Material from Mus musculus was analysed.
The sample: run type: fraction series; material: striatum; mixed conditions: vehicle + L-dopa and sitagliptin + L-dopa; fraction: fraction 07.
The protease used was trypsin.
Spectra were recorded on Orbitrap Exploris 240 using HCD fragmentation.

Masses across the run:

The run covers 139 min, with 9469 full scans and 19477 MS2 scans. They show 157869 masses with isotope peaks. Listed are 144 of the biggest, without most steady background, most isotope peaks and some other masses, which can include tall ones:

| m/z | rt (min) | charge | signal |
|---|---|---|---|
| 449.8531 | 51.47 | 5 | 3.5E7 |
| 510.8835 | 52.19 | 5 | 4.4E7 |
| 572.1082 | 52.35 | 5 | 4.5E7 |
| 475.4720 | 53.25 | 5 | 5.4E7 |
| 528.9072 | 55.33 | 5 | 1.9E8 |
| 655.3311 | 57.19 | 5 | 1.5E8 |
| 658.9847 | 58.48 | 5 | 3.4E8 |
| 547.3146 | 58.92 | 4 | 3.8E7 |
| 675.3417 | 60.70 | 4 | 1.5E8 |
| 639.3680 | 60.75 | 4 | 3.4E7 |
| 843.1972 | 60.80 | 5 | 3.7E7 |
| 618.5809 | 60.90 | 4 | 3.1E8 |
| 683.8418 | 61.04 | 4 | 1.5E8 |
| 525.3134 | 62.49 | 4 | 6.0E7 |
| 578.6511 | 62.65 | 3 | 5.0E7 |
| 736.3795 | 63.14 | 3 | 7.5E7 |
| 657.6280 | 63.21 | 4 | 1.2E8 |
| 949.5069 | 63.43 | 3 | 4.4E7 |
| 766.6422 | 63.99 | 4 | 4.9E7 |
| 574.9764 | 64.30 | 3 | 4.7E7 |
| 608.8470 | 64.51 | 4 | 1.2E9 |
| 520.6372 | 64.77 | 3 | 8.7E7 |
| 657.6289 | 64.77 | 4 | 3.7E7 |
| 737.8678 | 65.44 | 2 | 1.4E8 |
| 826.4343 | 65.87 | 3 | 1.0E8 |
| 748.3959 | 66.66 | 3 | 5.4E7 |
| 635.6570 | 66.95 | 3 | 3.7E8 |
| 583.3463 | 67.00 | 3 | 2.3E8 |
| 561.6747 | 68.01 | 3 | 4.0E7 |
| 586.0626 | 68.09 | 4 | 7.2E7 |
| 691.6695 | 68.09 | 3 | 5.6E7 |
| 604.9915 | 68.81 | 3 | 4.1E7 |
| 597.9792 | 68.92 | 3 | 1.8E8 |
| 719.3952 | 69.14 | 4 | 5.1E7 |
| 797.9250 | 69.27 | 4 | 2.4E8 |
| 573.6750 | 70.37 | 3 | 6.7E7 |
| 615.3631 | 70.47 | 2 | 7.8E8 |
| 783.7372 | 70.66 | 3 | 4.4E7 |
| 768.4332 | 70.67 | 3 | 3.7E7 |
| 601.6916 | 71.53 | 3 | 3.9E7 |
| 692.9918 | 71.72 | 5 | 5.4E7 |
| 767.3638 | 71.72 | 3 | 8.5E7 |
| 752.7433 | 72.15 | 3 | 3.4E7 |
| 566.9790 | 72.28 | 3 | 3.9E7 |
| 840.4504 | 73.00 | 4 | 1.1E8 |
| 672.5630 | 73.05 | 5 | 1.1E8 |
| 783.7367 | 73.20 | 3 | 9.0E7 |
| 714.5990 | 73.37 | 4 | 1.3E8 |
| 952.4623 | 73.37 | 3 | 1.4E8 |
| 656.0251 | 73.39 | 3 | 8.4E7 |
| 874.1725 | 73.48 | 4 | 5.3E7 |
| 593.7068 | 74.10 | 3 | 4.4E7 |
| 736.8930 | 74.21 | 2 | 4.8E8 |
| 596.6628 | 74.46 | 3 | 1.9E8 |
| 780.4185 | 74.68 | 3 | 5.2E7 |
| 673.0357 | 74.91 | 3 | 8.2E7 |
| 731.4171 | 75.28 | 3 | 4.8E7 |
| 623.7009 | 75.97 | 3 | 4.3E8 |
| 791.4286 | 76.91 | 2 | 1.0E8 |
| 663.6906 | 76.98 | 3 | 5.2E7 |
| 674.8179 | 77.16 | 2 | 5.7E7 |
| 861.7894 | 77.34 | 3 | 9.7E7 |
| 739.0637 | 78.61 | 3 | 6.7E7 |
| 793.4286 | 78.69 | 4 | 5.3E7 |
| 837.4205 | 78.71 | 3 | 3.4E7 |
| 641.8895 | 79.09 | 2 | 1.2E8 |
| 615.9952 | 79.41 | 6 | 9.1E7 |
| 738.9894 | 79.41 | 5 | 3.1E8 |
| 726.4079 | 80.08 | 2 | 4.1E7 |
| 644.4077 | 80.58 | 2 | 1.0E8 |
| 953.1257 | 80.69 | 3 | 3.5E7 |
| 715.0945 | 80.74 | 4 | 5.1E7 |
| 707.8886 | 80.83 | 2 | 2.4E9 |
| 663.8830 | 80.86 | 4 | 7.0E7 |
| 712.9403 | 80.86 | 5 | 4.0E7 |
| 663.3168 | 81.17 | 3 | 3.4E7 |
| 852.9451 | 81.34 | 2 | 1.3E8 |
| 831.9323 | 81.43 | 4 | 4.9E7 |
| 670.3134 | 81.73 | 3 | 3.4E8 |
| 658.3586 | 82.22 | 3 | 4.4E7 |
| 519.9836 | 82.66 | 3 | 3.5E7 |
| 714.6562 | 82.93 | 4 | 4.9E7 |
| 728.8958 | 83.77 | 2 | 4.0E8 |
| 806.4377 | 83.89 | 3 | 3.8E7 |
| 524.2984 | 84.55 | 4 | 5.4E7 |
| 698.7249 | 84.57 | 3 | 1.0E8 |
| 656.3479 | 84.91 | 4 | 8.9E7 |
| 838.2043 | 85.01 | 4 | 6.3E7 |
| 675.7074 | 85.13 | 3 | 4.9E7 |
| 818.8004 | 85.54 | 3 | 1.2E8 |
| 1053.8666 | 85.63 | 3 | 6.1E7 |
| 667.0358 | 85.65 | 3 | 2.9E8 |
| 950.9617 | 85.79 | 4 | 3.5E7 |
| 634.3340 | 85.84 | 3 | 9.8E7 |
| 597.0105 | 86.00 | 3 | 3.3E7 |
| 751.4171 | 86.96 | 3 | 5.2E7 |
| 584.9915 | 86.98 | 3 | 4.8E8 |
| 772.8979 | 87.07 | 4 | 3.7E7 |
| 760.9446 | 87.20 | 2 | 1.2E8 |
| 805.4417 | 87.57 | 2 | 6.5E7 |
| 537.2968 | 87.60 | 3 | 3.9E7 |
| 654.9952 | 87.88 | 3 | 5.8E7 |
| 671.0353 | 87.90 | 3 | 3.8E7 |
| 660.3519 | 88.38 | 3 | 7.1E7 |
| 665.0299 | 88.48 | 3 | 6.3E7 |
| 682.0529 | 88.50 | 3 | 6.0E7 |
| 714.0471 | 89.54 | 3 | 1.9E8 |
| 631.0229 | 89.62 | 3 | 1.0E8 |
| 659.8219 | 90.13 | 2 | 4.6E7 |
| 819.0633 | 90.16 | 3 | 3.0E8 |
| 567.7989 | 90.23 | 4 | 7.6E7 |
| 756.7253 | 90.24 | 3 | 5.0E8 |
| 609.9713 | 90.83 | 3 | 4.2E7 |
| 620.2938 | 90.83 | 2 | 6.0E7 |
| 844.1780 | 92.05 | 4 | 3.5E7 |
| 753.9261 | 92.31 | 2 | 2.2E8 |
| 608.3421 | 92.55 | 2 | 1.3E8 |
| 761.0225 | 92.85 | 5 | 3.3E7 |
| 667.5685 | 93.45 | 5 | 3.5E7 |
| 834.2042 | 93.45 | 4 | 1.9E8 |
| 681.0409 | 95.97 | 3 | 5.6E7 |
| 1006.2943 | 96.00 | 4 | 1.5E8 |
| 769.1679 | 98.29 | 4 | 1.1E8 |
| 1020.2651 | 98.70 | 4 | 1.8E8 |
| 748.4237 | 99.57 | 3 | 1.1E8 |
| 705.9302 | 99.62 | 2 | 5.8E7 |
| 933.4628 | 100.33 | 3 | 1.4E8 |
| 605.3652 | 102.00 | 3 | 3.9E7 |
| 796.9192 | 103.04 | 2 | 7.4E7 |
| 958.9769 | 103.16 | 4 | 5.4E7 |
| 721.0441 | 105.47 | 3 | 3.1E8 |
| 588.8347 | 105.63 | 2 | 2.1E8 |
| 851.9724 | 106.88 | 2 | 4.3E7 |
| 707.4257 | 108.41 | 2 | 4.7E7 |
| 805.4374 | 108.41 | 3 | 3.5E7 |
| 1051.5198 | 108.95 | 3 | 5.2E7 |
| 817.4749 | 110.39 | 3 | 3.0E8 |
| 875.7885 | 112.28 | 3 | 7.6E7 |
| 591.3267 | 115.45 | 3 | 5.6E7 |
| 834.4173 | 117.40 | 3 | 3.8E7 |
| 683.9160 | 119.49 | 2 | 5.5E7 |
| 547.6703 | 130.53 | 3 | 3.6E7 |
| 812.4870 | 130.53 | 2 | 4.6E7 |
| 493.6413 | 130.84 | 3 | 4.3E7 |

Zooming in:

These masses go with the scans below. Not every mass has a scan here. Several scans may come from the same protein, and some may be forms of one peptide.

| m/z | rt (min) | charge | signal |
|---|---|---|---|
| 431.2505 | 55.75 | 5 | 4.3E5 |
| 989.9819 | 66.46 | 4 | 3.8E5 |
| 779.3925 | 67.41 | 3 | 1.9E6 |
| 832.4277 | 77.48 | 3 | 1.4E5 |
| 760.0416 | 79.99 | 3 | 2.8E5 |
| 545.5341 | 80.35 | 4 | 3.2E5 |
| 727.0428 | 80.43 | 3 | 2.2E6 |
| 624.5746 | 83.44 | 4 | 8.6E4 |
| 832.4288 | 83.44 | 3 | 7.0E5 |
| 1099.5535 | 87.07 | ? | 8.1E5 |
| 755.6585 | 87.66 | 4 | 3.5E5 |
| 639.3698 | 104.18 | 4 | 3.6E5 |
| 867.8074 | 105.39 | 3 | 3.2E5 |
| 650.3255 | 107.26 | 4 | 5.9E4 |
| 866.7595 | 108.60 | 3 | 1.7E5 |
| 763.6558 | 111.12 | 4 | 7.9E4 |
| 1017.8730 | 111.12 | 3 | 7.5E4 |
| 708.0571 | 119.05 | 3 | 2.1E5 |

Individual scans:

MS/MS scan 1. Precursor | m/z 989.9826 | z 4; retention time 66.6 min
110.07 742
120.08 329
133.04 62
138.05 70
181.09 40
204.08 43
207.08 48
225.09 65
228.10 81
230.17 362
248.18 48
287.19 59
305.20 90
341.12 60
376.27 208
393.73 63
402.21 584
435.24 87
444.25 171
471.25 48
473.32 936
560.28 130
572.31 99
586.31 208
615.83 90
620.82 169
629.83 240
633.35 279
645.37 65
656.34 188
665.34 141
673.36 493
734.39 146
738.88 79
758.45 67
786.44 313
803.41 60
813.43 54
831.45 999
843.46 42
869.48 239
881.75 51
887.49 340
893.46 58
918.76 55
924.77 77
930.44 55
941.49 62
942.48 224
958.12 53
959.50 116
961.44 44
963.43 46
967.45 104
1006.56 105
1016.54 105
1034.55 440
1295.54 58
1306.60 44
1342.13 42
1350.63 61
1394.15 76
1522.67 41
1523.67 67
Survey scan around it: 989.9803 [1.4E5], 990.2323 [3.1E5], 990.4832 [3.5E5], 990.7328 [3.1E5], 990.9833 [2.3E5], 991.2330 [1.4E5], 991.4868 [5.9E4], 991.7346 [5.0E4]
Ranking:
* (+229.16)-GN(+0.98)GTLITFHSAFQC(+57.02)C(+57.02)GK(+229.16)ESSEQVQPTC(+57.02)PK(+229.16) | 0.98
Protein: Tetraspanin-2 (Tspan2, Q922J6)
Peak identities: 376.27 y1, 473.32 y2, 633.35 y3, 734.39 y4, 831.45 y5, 959.50 y6, 287.19 b1, 402.21 b2, 560.28 b4, 673.36 b5, 786.44 b6, 887.49 b7, 1034.55 b8, 586.31 b9^2, 629.83 b10^2, 665.34 b11^2, 738.88 b12^2, 813.43 y5-18, 941.49 y6-18, 942.48 y6-17, 471.25 y6-18^2, 656.34 b5-17, 869.48 b7-18, 1016.54 b8-18, 620.82 b10-18^2, 645.37 a5, 758.45 a6, 1006.56 a8, 207.08 internal HS-18, 225.09 internal HS, 110.07 imm H, 120.08 imm F, 133.04 imm C(cam), 230.17 cleaved tag

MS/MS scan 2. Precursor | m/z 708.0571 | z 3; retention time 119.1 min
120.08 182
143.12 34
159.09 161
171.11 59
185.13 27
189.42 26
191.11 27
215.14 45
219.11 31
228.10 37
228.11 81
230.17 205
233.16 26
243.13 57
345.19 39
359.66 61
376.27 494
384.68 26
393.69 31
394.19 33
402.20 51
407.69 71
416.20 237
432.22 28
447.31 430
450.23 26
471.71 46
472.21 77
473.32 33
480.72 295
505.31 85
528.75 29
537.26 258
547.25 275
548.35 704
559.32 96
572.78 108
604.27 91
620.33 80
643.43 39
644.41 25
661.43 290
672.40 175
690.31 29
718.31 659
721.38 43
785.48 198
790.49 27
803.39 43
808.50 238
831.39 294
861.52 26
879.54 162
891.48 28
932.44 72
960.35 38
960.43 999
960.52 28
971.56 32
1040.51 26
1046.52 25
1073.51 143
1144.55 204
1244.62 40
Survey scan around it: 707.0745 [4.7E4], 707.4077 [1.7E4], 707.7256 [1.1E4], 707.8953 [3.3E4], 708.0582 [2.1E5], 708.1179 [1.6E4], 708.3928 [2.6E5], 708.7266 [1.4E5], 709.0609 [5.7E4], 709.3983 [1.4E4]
Ranking:
* (+229.16)-DSN(+0.98)GNLELAVAFLTAK(+229.16) | 0.99
Protein: Ubiquitin carboxyl-terminal hydrolase 25 (Usp25, P57080)
Peak identities: 376.27 y1, 447.31 y2, 548.35 y3, 661.43 y4, 808.50 y5, 879.54 y6, 345.19 b1, 432.22 b2, 547.25 b3, 604.27 b4, 718.31 b5, 831.39 b6, 960.43 b7, 1073.51 b8, 1144.55 b9, 643.43 y4-18, 644.41 y4-17, 790.49 y5-18, 861.52 y6-18, 690.31 a5, 803.39 a6, 932.44 a7, 143.12 internal AV-28, 171.11 internal AV, 185.13 internal LA, 191.11 internal AF-28, 215.14 internal LT, 219.11 internal AF, 243.13 internal LE, 120.08 imm F, 230.17 cleaved tag

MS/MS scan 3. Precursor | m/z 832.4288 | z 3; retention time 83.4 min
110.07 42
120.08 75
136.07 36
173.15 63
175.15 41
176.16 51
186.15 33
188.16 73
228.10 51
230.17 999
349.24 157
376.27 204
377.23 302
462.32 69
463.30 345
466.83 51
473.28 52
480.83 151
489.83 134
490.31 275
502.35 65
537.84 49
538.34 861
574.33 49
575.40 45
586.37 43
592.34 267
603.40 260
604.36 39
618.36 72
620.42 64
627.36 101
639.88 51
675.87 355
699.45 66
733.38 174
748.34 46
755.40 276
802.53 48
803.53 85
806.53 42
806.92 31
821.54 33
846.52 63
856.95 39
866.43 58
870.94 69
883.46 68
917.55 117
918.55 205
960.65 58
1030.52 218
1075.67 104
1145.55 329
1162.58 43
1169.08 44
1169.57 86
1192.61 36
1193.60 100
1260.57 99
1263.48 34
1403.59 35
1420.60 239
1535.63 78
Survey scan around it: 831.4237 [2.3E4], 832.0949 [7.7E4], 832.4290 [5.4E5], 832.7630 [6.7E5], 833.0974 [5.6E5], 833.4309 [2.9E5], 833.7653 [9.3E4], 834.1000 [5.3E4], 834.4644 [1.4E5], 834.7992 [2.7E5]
Ranking:
* (+229.16)-FLIK(+229.16)N(+0.98)C(+57.02)N(+0.98)DFQYESK(+229.16) | 0.99
Protein: 14-3-3 protein eta (Ywhah, P68510)
Peak identities: 376.27 y1, 463.30 y2, 592.34 y3, 755.40 y4, 883.46 y5, 1030.52 y6, 1145.55 y7, 1260.57 y8, 1420.60 y9, 1535.63 y10, 377.23 b1, 490.31 b2, 603.40 b3, 960.65 b4, 480.83 b4^2, 1075.67 b5, 538.34 b5^2, 618.36 b6^2, 675.87 b7^2, 733.38 b8^2, 806.92 b9^2, 870.94 b10^2, 574.33 y3-18, 866.43 y5-17, 1403.59 y9-17, 349.24 a1, 462.32 a2, 575.40 a3, 473.28 internal K(+229.16)N(+0.98), 586.37 internal IK(+229.16)N(+0.98), 699.45 internal LIK(+229.16)N(+0.98), 748.34 internal K(+229.16)N(+0.98)C(+57.02)N(+0.98), 120.08 imm F, 136.07 imm Y, 230.17 cleaved tag

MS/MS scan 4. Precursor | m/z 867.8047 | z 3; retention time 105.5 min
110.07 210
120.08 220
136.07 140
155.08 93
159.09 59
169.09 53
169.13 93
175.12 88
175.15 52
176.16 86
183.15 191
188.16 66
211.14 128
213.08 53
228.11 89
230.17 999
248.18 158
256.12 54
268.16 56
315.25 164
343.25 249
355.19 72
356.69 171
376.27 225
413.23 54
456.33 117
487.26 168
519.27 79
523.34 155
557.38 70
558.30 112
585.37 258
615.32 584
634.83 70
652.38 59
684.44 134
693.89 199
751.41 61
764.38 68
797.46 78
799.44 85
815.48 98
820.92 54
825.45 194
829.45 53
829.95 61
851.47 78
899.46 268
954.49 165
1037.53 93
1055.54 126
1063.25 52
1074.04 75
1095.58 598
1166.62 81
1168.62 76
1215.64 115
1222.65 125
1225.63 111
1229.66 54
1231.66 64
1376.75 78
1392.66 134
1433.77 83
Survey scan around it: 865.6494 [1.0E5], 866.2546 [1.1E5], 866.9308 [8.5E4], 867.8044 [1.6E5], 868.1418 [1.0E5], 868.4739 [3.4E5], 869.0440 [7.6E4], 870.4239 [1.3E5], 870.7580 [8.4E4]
Ranking:
* (+229.16)-AADAGPLETLGPLAPVPSAVC(+57.02)PLR | 0.90
Protein: E3 ubiquitin-protein ligase TRIM65 (Trim65, Q8BFW4)
Peak identities: 175.12 y1, 899.46 y8, 1095.58 y10, 1166.62 y11, 1376.75 y13, 1433.77 y14, 487.26 b3, 558.30 b4, 615.32 b5, 825.45 b7, 954.49 b8, 1055.54 b9, 1168.62 b10, 1225.63 b11, 1037.53 b9-18, 797.46 a7, 256.12 internal PSA, 268.16 internal GPL, 355.19 internal VPSA, 230.17 cleaved tag

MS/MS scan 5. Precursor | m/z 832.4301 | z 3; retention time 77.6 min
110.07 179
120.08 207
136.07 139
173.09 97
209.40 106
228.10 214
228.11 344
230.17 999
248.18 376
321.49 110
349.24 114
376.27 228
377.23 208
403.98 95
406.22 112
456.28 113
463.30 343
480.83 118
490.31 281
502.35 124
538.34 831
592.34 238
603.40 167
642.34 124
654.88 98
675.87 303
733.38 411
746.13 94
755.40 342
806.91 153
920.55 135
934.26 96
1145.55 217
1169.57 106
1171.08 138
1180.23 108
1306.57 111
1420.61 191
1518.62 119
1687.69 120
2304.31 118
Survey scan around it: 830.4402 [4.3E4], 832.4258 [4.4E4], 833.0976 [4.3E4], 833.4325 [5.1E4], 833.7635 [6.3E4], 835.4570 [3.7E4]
The same precursor as scan 3, but 6 min earlier. The peaks in common include that scan's b8^2, b9^2, y1, y2, y3, y4, y7 and y9.
Ranking:
* (+229.16)-FLIK(+229.16)N(+0.98)C(+57.02)N(+0.98)DFQYESK(+229.16) | 0.99
Protein: 14-3-3 protein eta (Ywhah, P68510)
Peak identities: 376.27 y1, 463.30 y2, 592.34 y3, 755.40 y4, 1145.55 y7, 1420.61 y9, 377.23 b1, 490.31 b2, 603.40 b3, 480.83 b4^2, 538.34 b5^2, 675.87 b7^2, 733.38 b8^2, 806.91 b9^2, 349.24 a1, 120.08 imm F, 136.07 imm Y, 230.17 cleaved tag

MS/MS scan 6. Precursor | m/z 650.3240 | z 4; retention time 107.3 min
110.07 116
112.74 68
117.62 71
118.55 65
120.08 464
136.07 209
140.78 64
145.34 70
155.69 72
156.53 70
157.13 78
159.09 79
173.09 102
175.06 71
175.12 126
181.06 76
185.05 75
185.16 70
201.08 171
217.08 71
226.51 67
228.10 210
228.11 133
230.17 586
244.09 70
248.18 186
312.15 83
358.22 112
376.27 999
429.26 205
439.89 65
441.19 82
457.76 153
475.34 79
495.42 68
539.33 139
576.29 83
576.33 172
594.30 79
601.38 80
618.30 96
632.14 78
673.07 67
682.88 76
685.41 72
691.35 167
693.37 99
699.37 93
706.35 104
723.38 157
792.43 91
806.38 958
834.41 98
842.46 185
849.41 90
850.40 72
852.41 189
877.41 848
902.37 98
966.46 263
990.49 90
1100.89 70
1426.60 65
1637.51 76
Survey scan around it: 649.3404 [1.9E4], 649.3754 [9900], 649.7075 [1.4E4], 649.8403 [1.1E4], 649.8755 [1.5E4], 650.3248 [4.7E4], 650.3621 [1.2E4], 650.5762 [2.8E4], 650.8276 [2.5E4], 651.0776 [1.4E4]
Ranking:
* (+229.16)-QAFDDAIAELDTLNEDS(-18.01)YK(+229.16) | 0.50
* (+229.16)-QAFDDAIAELDTLNED(-18.01)SYK(+229.16) | 0.35
Protein: 14-3-3 protein eta (Ywhah, P68510)
Peak identities, taking the likeliest candidate: 376.27 y1, 539.33 y2, 723.38 y4, 852.41 y5, 966.46 y6, 358.22 b1, 429.26 b2, 576.33 b3, 691.35 b4, 806.38 b5, 877.41 b6, 990.49 b7, 706.35 y4-17, 834.41 y5-18, 849.41 a6, 173.09 internal AE-28, 185.05 internal DS(-18.01), 201.08 internal AE, 217.08 internal DT, 244.09 internal NE, 120.08 imm F, 136.07 imm Y, 230.17 cleaved tag

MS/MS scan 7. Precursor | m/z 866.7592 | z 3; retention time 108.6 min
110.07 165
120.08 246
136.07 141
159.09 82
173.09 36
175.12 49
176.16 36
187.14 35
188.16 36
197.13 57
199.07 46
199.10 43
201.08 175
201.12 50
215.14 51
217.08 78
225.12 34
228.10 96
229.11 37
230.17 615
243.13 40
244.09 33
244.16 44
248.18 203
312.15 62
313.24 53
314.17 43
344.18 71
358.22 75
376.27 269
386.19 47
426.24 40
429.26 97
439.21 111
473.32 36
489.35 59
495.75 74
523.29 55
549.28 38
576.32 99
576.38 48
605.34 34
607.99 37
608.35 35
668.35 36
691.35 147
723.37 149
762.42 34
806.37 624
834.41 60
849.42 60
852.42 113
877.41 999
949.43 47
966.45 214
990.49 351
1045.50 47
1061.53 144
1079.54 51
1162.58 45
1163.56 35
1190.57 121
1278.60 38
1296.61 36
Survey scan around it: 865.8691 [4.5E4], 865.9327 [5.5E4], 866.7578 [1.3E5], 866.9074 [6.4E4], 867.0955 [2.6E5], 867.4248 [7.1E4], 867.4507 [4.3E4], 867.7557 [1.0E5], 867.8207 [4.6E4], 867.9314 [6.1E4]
Ranking:
* (+229.16)-QAFDDAIAELDTLNEDS(-18.01)YK(+229.16) | 0.70
* (+229.16)-QAFDDAIAELDTLNED(-18.01)SYK(+229.16) | 0.15
Protein: 14-3-3 protein eta (Ywhah, P68510)
Peak identities, taking the likeliest candidate: 376.27 y1, 608.35 y3, 723.37 y4, 852.42 y5, 966.45 y6, 1079.54 y7, 358.22 b1, 429.26 b2, 576.32 b3, 691.35 b4, 806.37 b5, 877.41 b6, 990.49 b7, 1061.53 b8, 1190.57 b9, 834.41 y5-18, 949.43 y6-17, 1162.58 y8-18, 1163.56 y8-17, 849.42 a6, 173.09 internal AE-28, 187.14 internal TL-28, 197.13 internal TL-18, 199.07 internal DT-18, 201.08 internal AE, 201.12 internal LD-28, 215.14 internal TL, 217.08 internal DT, 225.12 internal EL-18, 229.11 internal LD, 243.13 internal EL, 244.09 internal NE, 314.17 internal IAE, 120.08 imm F, 136.07 imm Y, 230.17 cleaved tag

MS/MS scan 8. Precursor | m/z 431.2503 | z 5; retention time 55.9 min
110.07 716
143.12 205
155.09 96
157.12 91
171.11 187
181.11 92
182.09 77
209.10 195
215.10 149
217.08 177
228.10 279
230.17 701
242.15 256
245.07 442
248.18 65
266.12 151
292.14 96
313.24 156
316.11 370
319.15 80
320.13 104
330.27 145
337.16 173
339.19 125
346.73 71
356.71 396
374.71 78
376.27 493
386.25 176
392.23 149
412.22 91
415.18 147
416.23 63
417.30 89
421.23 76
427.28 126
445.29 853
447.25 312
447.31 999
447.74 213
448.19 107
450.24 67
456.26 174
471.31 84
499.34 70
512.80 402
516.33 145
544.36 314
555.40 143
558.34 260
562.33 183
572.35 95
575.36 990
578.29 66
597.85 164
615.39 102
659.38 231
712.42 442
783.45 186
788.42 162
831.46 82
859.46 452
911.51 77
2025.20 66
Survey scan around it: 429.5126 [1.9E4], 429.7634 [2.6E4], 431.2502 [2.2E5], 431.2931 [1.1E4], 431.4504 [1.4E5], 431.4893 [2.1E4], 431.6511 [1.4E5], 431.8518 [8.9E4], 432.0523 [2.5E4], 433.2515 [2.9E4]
Ranking:
* SK(+229.16)VDEAVAVLQAHQAK(+229.16) | 0.99
Protein: Polyadenylate-binding protein 1 (Pabpc1, P29341)
Peak identities: 376.27 y1, 447.31 y2, 575.36 y3, 712.42 y4, 356.71 y4^2, 783.45 y5, 392.23 y5^2, 911.51 y6, 456.26 y6^2, 512.80 y7^2, 562.33 y8^2, 597.85 y9^2, 445.29 b2, 544.36 b3, 659.38 b4, 788.42 b5, 859.46 b6, 558.34 y3-17, 447.74 y6-17^2, 427.28 b2-18, 421.23 b6-18^2, 417.30 a2, 831.46 a6, 143.12 internal AV-28, 171.11 internal AV, 181.11 internal AH-28, 209.10 internal AH, 215.10 internal VD, 217.08 internal DE-28, 242.15 internal LQ, 245.07 internal DE, 266.12 internal HQ, 316.11 internal DEA, 337.16 internal QAH, 415.18 internal VDEA, 450.24 internal LQAH, 572.35 internal K(+229.16)VD, 110.07 imm H, 230.17 cleaved tag

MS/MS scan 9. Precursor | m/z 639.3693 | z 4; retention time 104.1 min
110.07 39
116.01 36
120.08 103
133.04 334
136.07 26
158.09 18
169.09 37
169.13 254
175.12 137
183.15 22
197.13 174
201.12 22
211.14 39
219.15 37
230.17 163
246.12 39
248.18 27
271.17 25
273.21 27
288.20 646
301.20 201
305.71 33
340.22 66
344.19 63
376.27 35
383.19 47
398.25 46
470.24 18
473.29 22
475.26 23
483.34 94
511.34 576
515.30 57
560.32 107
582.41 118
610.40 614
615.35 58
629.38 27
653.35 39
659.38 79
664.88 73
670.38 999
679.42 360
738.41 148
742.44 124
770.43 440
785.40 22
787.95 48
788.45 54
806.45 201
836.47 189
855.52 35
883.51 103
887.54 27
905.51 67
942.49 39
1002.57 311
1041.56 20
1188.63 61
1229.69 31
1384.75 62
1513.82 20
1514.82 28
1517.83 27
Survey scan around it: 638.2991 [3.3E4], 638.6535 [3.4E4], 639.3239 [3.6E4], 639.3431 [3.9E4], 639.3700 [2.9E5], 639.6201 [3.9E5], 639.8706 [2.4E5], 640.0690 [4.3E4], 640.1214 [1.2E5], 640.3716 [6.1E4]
Ranking:
* (+229.16)-APLVC(+57.02)LPVFVSK(+229.16)DPGLDLR | 0.99
Protein: Ester hydrolase C11orf54 homolog (Q91V76)
Peak identities: 175.12 y1, 288.20 y2, 670.38 y6, 785.40 y7, 1229.69 y9, 615.35 y9^2, 664.88 y10^2, 738.41 y11^2, 787.95 y12^2, 836.47 y13^2, 301.20 b1, 398.25 b2, 511.34 b3, 610.40 b4, 770.43 b5, 883.51 b6, 158.09 y1-17, 271.17 y2-17, 653.35 y6-17, 273.21 a1, 483.34 a3, 582.41 a4, 742.44 a5, 855.52 a6, 169.13 internal PV-28, 183.15 internal PL-28, 197.13 internal PV, 211.14 internal PL, 344.19 internal PVF, 383.19 internal DPGL, 470.24 internal PLVC(+57.02), 473.29 internal K(+229.16)D, 560.32 internal SK(+229.16)D, 659.38 internal VSK(+229.16)D, 887.54 internal PVFVSK(+229.16), 120.08 imm F, 133.04 imm C(cam), 230.17 cleaved tag, 788.45 y12^2 13C

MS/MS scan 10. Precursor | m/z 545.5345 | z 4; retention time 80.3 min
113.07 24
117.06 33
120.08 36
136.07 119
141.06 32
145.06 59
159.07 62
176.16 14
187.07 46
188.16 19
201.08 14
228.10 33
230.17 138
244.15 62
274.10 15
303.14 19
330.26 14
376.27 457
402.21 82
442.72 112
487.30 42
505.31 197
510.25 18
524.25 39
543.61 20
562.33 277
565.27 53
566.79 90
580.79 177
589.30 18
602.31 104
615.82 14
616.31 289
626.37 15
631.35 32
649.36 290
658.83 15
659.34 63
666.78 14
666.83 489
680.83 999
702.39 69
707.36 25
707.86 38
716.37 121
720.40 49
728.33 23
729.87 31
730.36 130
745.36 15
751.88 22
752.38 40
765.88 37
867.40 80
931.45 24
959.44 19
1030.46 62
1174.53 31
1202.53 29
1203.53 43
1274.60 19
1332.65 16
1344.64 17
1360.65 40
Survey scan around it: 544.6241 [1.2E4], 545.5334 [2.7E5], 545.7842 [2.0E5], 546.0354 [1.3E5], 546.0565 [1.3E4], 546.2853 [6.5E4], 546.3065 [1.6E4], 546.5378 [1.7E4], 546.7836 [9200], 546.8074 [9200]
Ranking:
* (+229.16)-GDYYRYLAEVASGEK(+229.16) | 0.99
Protein: 14-3-3 protein eta (Ywhah, P68510)
Peak identities: 376.27 y1, 505.31 y2, 562.33 y3, 649.36 y4, 720.40 y5, 402.21 b2, 565.27 b3, 728.33 b4, 442.72 b5^2, 524.25 b6^2, 580.79 b7^2, 616.31 b8^2, 1360.65 b9, 680.83 b9^2, 730.36 b10^2, 765.88 b11^2, 487.30 y2-18, 244.15 y2-18^2, 631.35 y4-18, 702.39 y5-18, 867.40 b5-17, 1030.46 b6-17, 1332.65 a9, 117.06 internal SG-28, 141.06 internal AS-18, 145.06 internal SG, 159.07 internal AS, 187.07 internal GE, 201.08 internal AE, 274.10 internal SGE, 136.07 imm Y, 230.17 cleaved tag

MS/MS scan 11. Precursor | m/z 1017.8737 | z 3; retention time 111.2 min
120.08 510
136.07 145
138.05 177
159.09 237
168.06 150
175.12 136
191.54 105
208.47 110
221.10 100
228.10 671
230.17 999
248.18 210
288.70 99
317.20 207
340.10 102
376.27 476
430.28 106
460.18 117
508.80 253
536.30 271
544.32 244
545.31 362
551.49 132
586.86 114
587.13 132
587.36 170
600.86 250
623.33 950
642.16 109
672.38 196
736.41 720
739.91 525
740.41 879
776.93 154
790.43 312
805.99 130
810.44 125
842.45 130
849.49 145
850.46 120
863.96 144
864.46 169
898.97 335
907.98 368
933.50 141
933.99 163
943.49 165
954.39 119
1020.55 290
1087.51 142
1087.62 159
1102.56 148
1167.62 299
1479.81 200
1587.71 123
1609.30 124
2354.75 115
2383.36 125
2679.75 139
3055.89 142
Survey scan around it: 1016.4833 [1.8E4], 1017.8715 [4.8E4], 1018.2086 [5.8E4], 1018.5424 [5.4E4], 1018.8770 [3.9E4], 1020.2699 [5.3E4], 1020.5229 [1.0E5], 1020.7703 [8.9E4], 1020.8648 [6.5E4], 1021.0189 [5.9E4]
Ranking:
* (+229.16)-SIDNK(+229.16)ALYDTFSAFGNILSC(+57.02)K(+229.16) | 0.99
Protein: Polyadenylate-binding protein 1 (Pabpc1, P29341)
Peak identities: 376.27 y1, 536.30 y2, 623.33 y3, 736.41 y4, 849.49 y5, 1020.55 y7, 1167.62 y8, 317.20 b1, 430.28 b2, 545.31 b3, 508.80 b5^2, 544.32 b6^2, 600.86 b7^2, 739.91 b9^2, 790.43 b10^2, 863.96 b11^2, 898.97 b12-17^2, 933.99 b13-18^2, 120.08 imm F, 136.07 imm Y, 230.17 cleaved tag, 740.41 b9^2 13C, 864.46 b11^2 13C

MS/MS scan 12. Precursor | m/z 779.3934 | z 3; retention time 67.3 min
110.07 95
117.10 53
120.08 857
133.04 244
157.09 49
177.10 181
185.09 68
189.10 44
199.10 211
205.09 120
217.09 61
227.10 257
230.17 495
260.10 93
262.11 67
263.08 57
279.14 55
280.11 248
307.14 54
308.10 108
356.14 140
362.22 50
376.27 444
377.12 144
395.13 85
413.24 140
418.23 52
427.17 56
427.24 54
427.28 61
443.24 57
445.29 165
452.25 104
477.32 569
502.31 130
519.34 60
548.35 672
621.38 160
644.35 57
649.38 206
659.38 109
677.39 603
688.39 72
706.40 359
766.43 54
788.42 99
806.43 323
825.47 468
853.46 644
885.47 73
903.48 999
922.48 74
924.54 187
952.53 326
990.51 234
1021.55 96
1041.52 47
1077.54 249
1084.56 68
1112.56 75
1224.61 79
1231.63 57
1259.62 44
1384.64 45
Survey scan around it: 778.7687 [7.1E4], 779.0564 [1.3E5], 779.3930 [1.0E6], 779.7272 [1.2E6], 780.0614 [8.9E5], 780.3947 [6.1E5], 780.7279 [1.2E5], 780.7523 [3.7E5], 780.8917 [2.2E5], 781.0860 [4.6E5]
Ranking:
* SK(+229.16)GFGFVC(+57.02)FSSPEEATK(+229.16) | 0.99
Protein: Polyadenylate-binding protein 1 (Pabpc1, P29341) (or a close relative)
Peak identities: 376.27 y1, 477.32 y2, 548.35 y3, 677.39 y4, 806.43 y5, 903.48 y6, 452.25 y6^2, 990.51 y7, 1077.54 y8, 1224.61 y9, 1384.64 y10, 445.29 b2, 502.31 b3, 649.38 b4, 706.40 b5, 853.46 b6, 427.24 b6^2, 952.53 b7, 1112.56 b8, 1259.62 b9, 659.38 y4-18, 788.42 y5-18, 885.47 y6-18, 443.24 y6-18^2, 427.28 b2-18, 688.39 b5-18, 418.23 b6-18^2, 621.38 a4, 825.47 a6, 924.54 a7, 1084.56 a8, 1231.63 a9, 157.09 internal SP-28, 177.10 internal GF-28, 185.09 internal SP, 199.10 internal PE-28, 205.09 internal GF, 227.10 internal PE, 260.10 internal VC(+57.02), 262.11 internal GFG, 280.11 internal C(+57.02)F-28, 308.10 internal C(+57.02)F, 356.14 internal PEE, 377.12 internal C(+57.02)FS-18, 395.13 internal C(+57.02)FS, 427.17 internal PEEA, 120.08 imm F, 133.04 imm C(cam), 230.17 cleaved tag

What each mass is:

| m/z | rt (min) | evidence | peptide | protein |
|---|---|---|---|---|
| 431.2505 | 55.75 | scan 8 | SK(+229.16)VDEAVAVLQAHQAK(+229.16) | Pabpc1 |
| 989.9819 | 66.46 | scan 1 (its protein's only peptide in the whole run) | (+229.16)-GN(+0.98)GTLITFHSAFQC(+57.02)C(+57.02)GK(+229.16)ESSEQVQPTC(+57.02)PK(+229.16) | Tspan2 (rests on one peptide) |
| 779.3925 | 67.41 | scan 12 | SK(+229.16)GFGFVC(+57.02)FSSPEEATK(+229.16) | Pabpc1 (or a close relative) |
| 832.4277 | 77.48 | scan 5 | (+229.16)-FLIK(+229.16)N(+0.98)C(+57.02)N(+0.98)DFQYESK(+229.16) | Ywhah |
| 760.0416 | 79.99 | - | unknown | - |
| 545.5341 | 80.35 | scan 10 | (+229.16)-GDYYRYLAEVASGEK(+229.16) | Ywhah |
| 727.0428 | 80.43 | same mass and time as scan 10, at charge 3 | (+229.16)-GDYYRYLAEVASGEK(+229.16) | Ywhah |
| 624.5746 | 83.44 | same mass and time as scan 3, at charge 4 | (+229.16)-FLIK(+229.16)N(+0.98)C(+57.02)N(+0.98)DFQYESK(+229.16) | Ywhah |
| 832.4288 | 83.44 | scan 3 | (+229.16)-FLIK(+229.16)N(+0.98)C(+57.02)N(+0.98)DFQYESK(+229.16) | Ywhah |
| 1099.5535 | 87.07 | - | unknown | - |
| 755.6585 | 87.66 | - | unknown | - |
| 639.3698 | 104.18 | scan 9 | (+229.16)-APLVC(+57.02)LPVFVSK(+229.16)DPGLDLR | Ester hydrolase C11orf54 homolog (Q91V76) |
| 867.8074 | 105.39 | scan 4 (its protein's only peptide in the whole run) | (+229.16)-AADAGPLETLGPLAPVPSAVC(+57.02)PLR | Trim65 (rests on one peptide) |
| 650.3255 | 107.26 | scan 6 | (+229.16)-QAFDDAIAELDTLNEDS(-18.01)YK(+229.16) (site uncertain) | Ywhah |
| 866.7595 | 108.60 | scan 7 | (+229.16)-QAFDDAIAELDTLNEDS(-18.01)YK(+229.16) (site uncertain) | Ywhah |
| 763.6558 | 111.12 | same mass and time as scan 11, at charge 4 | (+229.16)-SIDNK(+229.16)ALYDTFSAFGNILSC(+57.02)K(+229.16) | Pabpc1 |
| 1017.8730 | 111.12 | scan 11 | (+229.16)-SIDNK(+229.16)ALYDTFSAFGNILSC(+57.02)K(+229.16) | Pabpc1 |
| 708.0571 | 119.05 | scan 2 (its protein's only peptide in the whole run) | (+229.16)-DSN(+0.98)GNLELAVAFLTAK(+229.16) | Usp25 (rests on one peptide) |

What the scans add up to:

- Scans 3, 5, 6, 7 and 10: 3 peptides of 14-3-3 protein eta (Ywhah, P68510). These scans cover residues 107-120, 128-142 and 199-217 of its 246 residues.
- Scans 8, 11 and 12: 3 peptides of Polyadenylate-binding protein 1 (Pabpc1, P29341). These scans cover residues 109-129, 332-348 and 605-620 of its 636 residues. 1 of the peptides could also come from a close relative.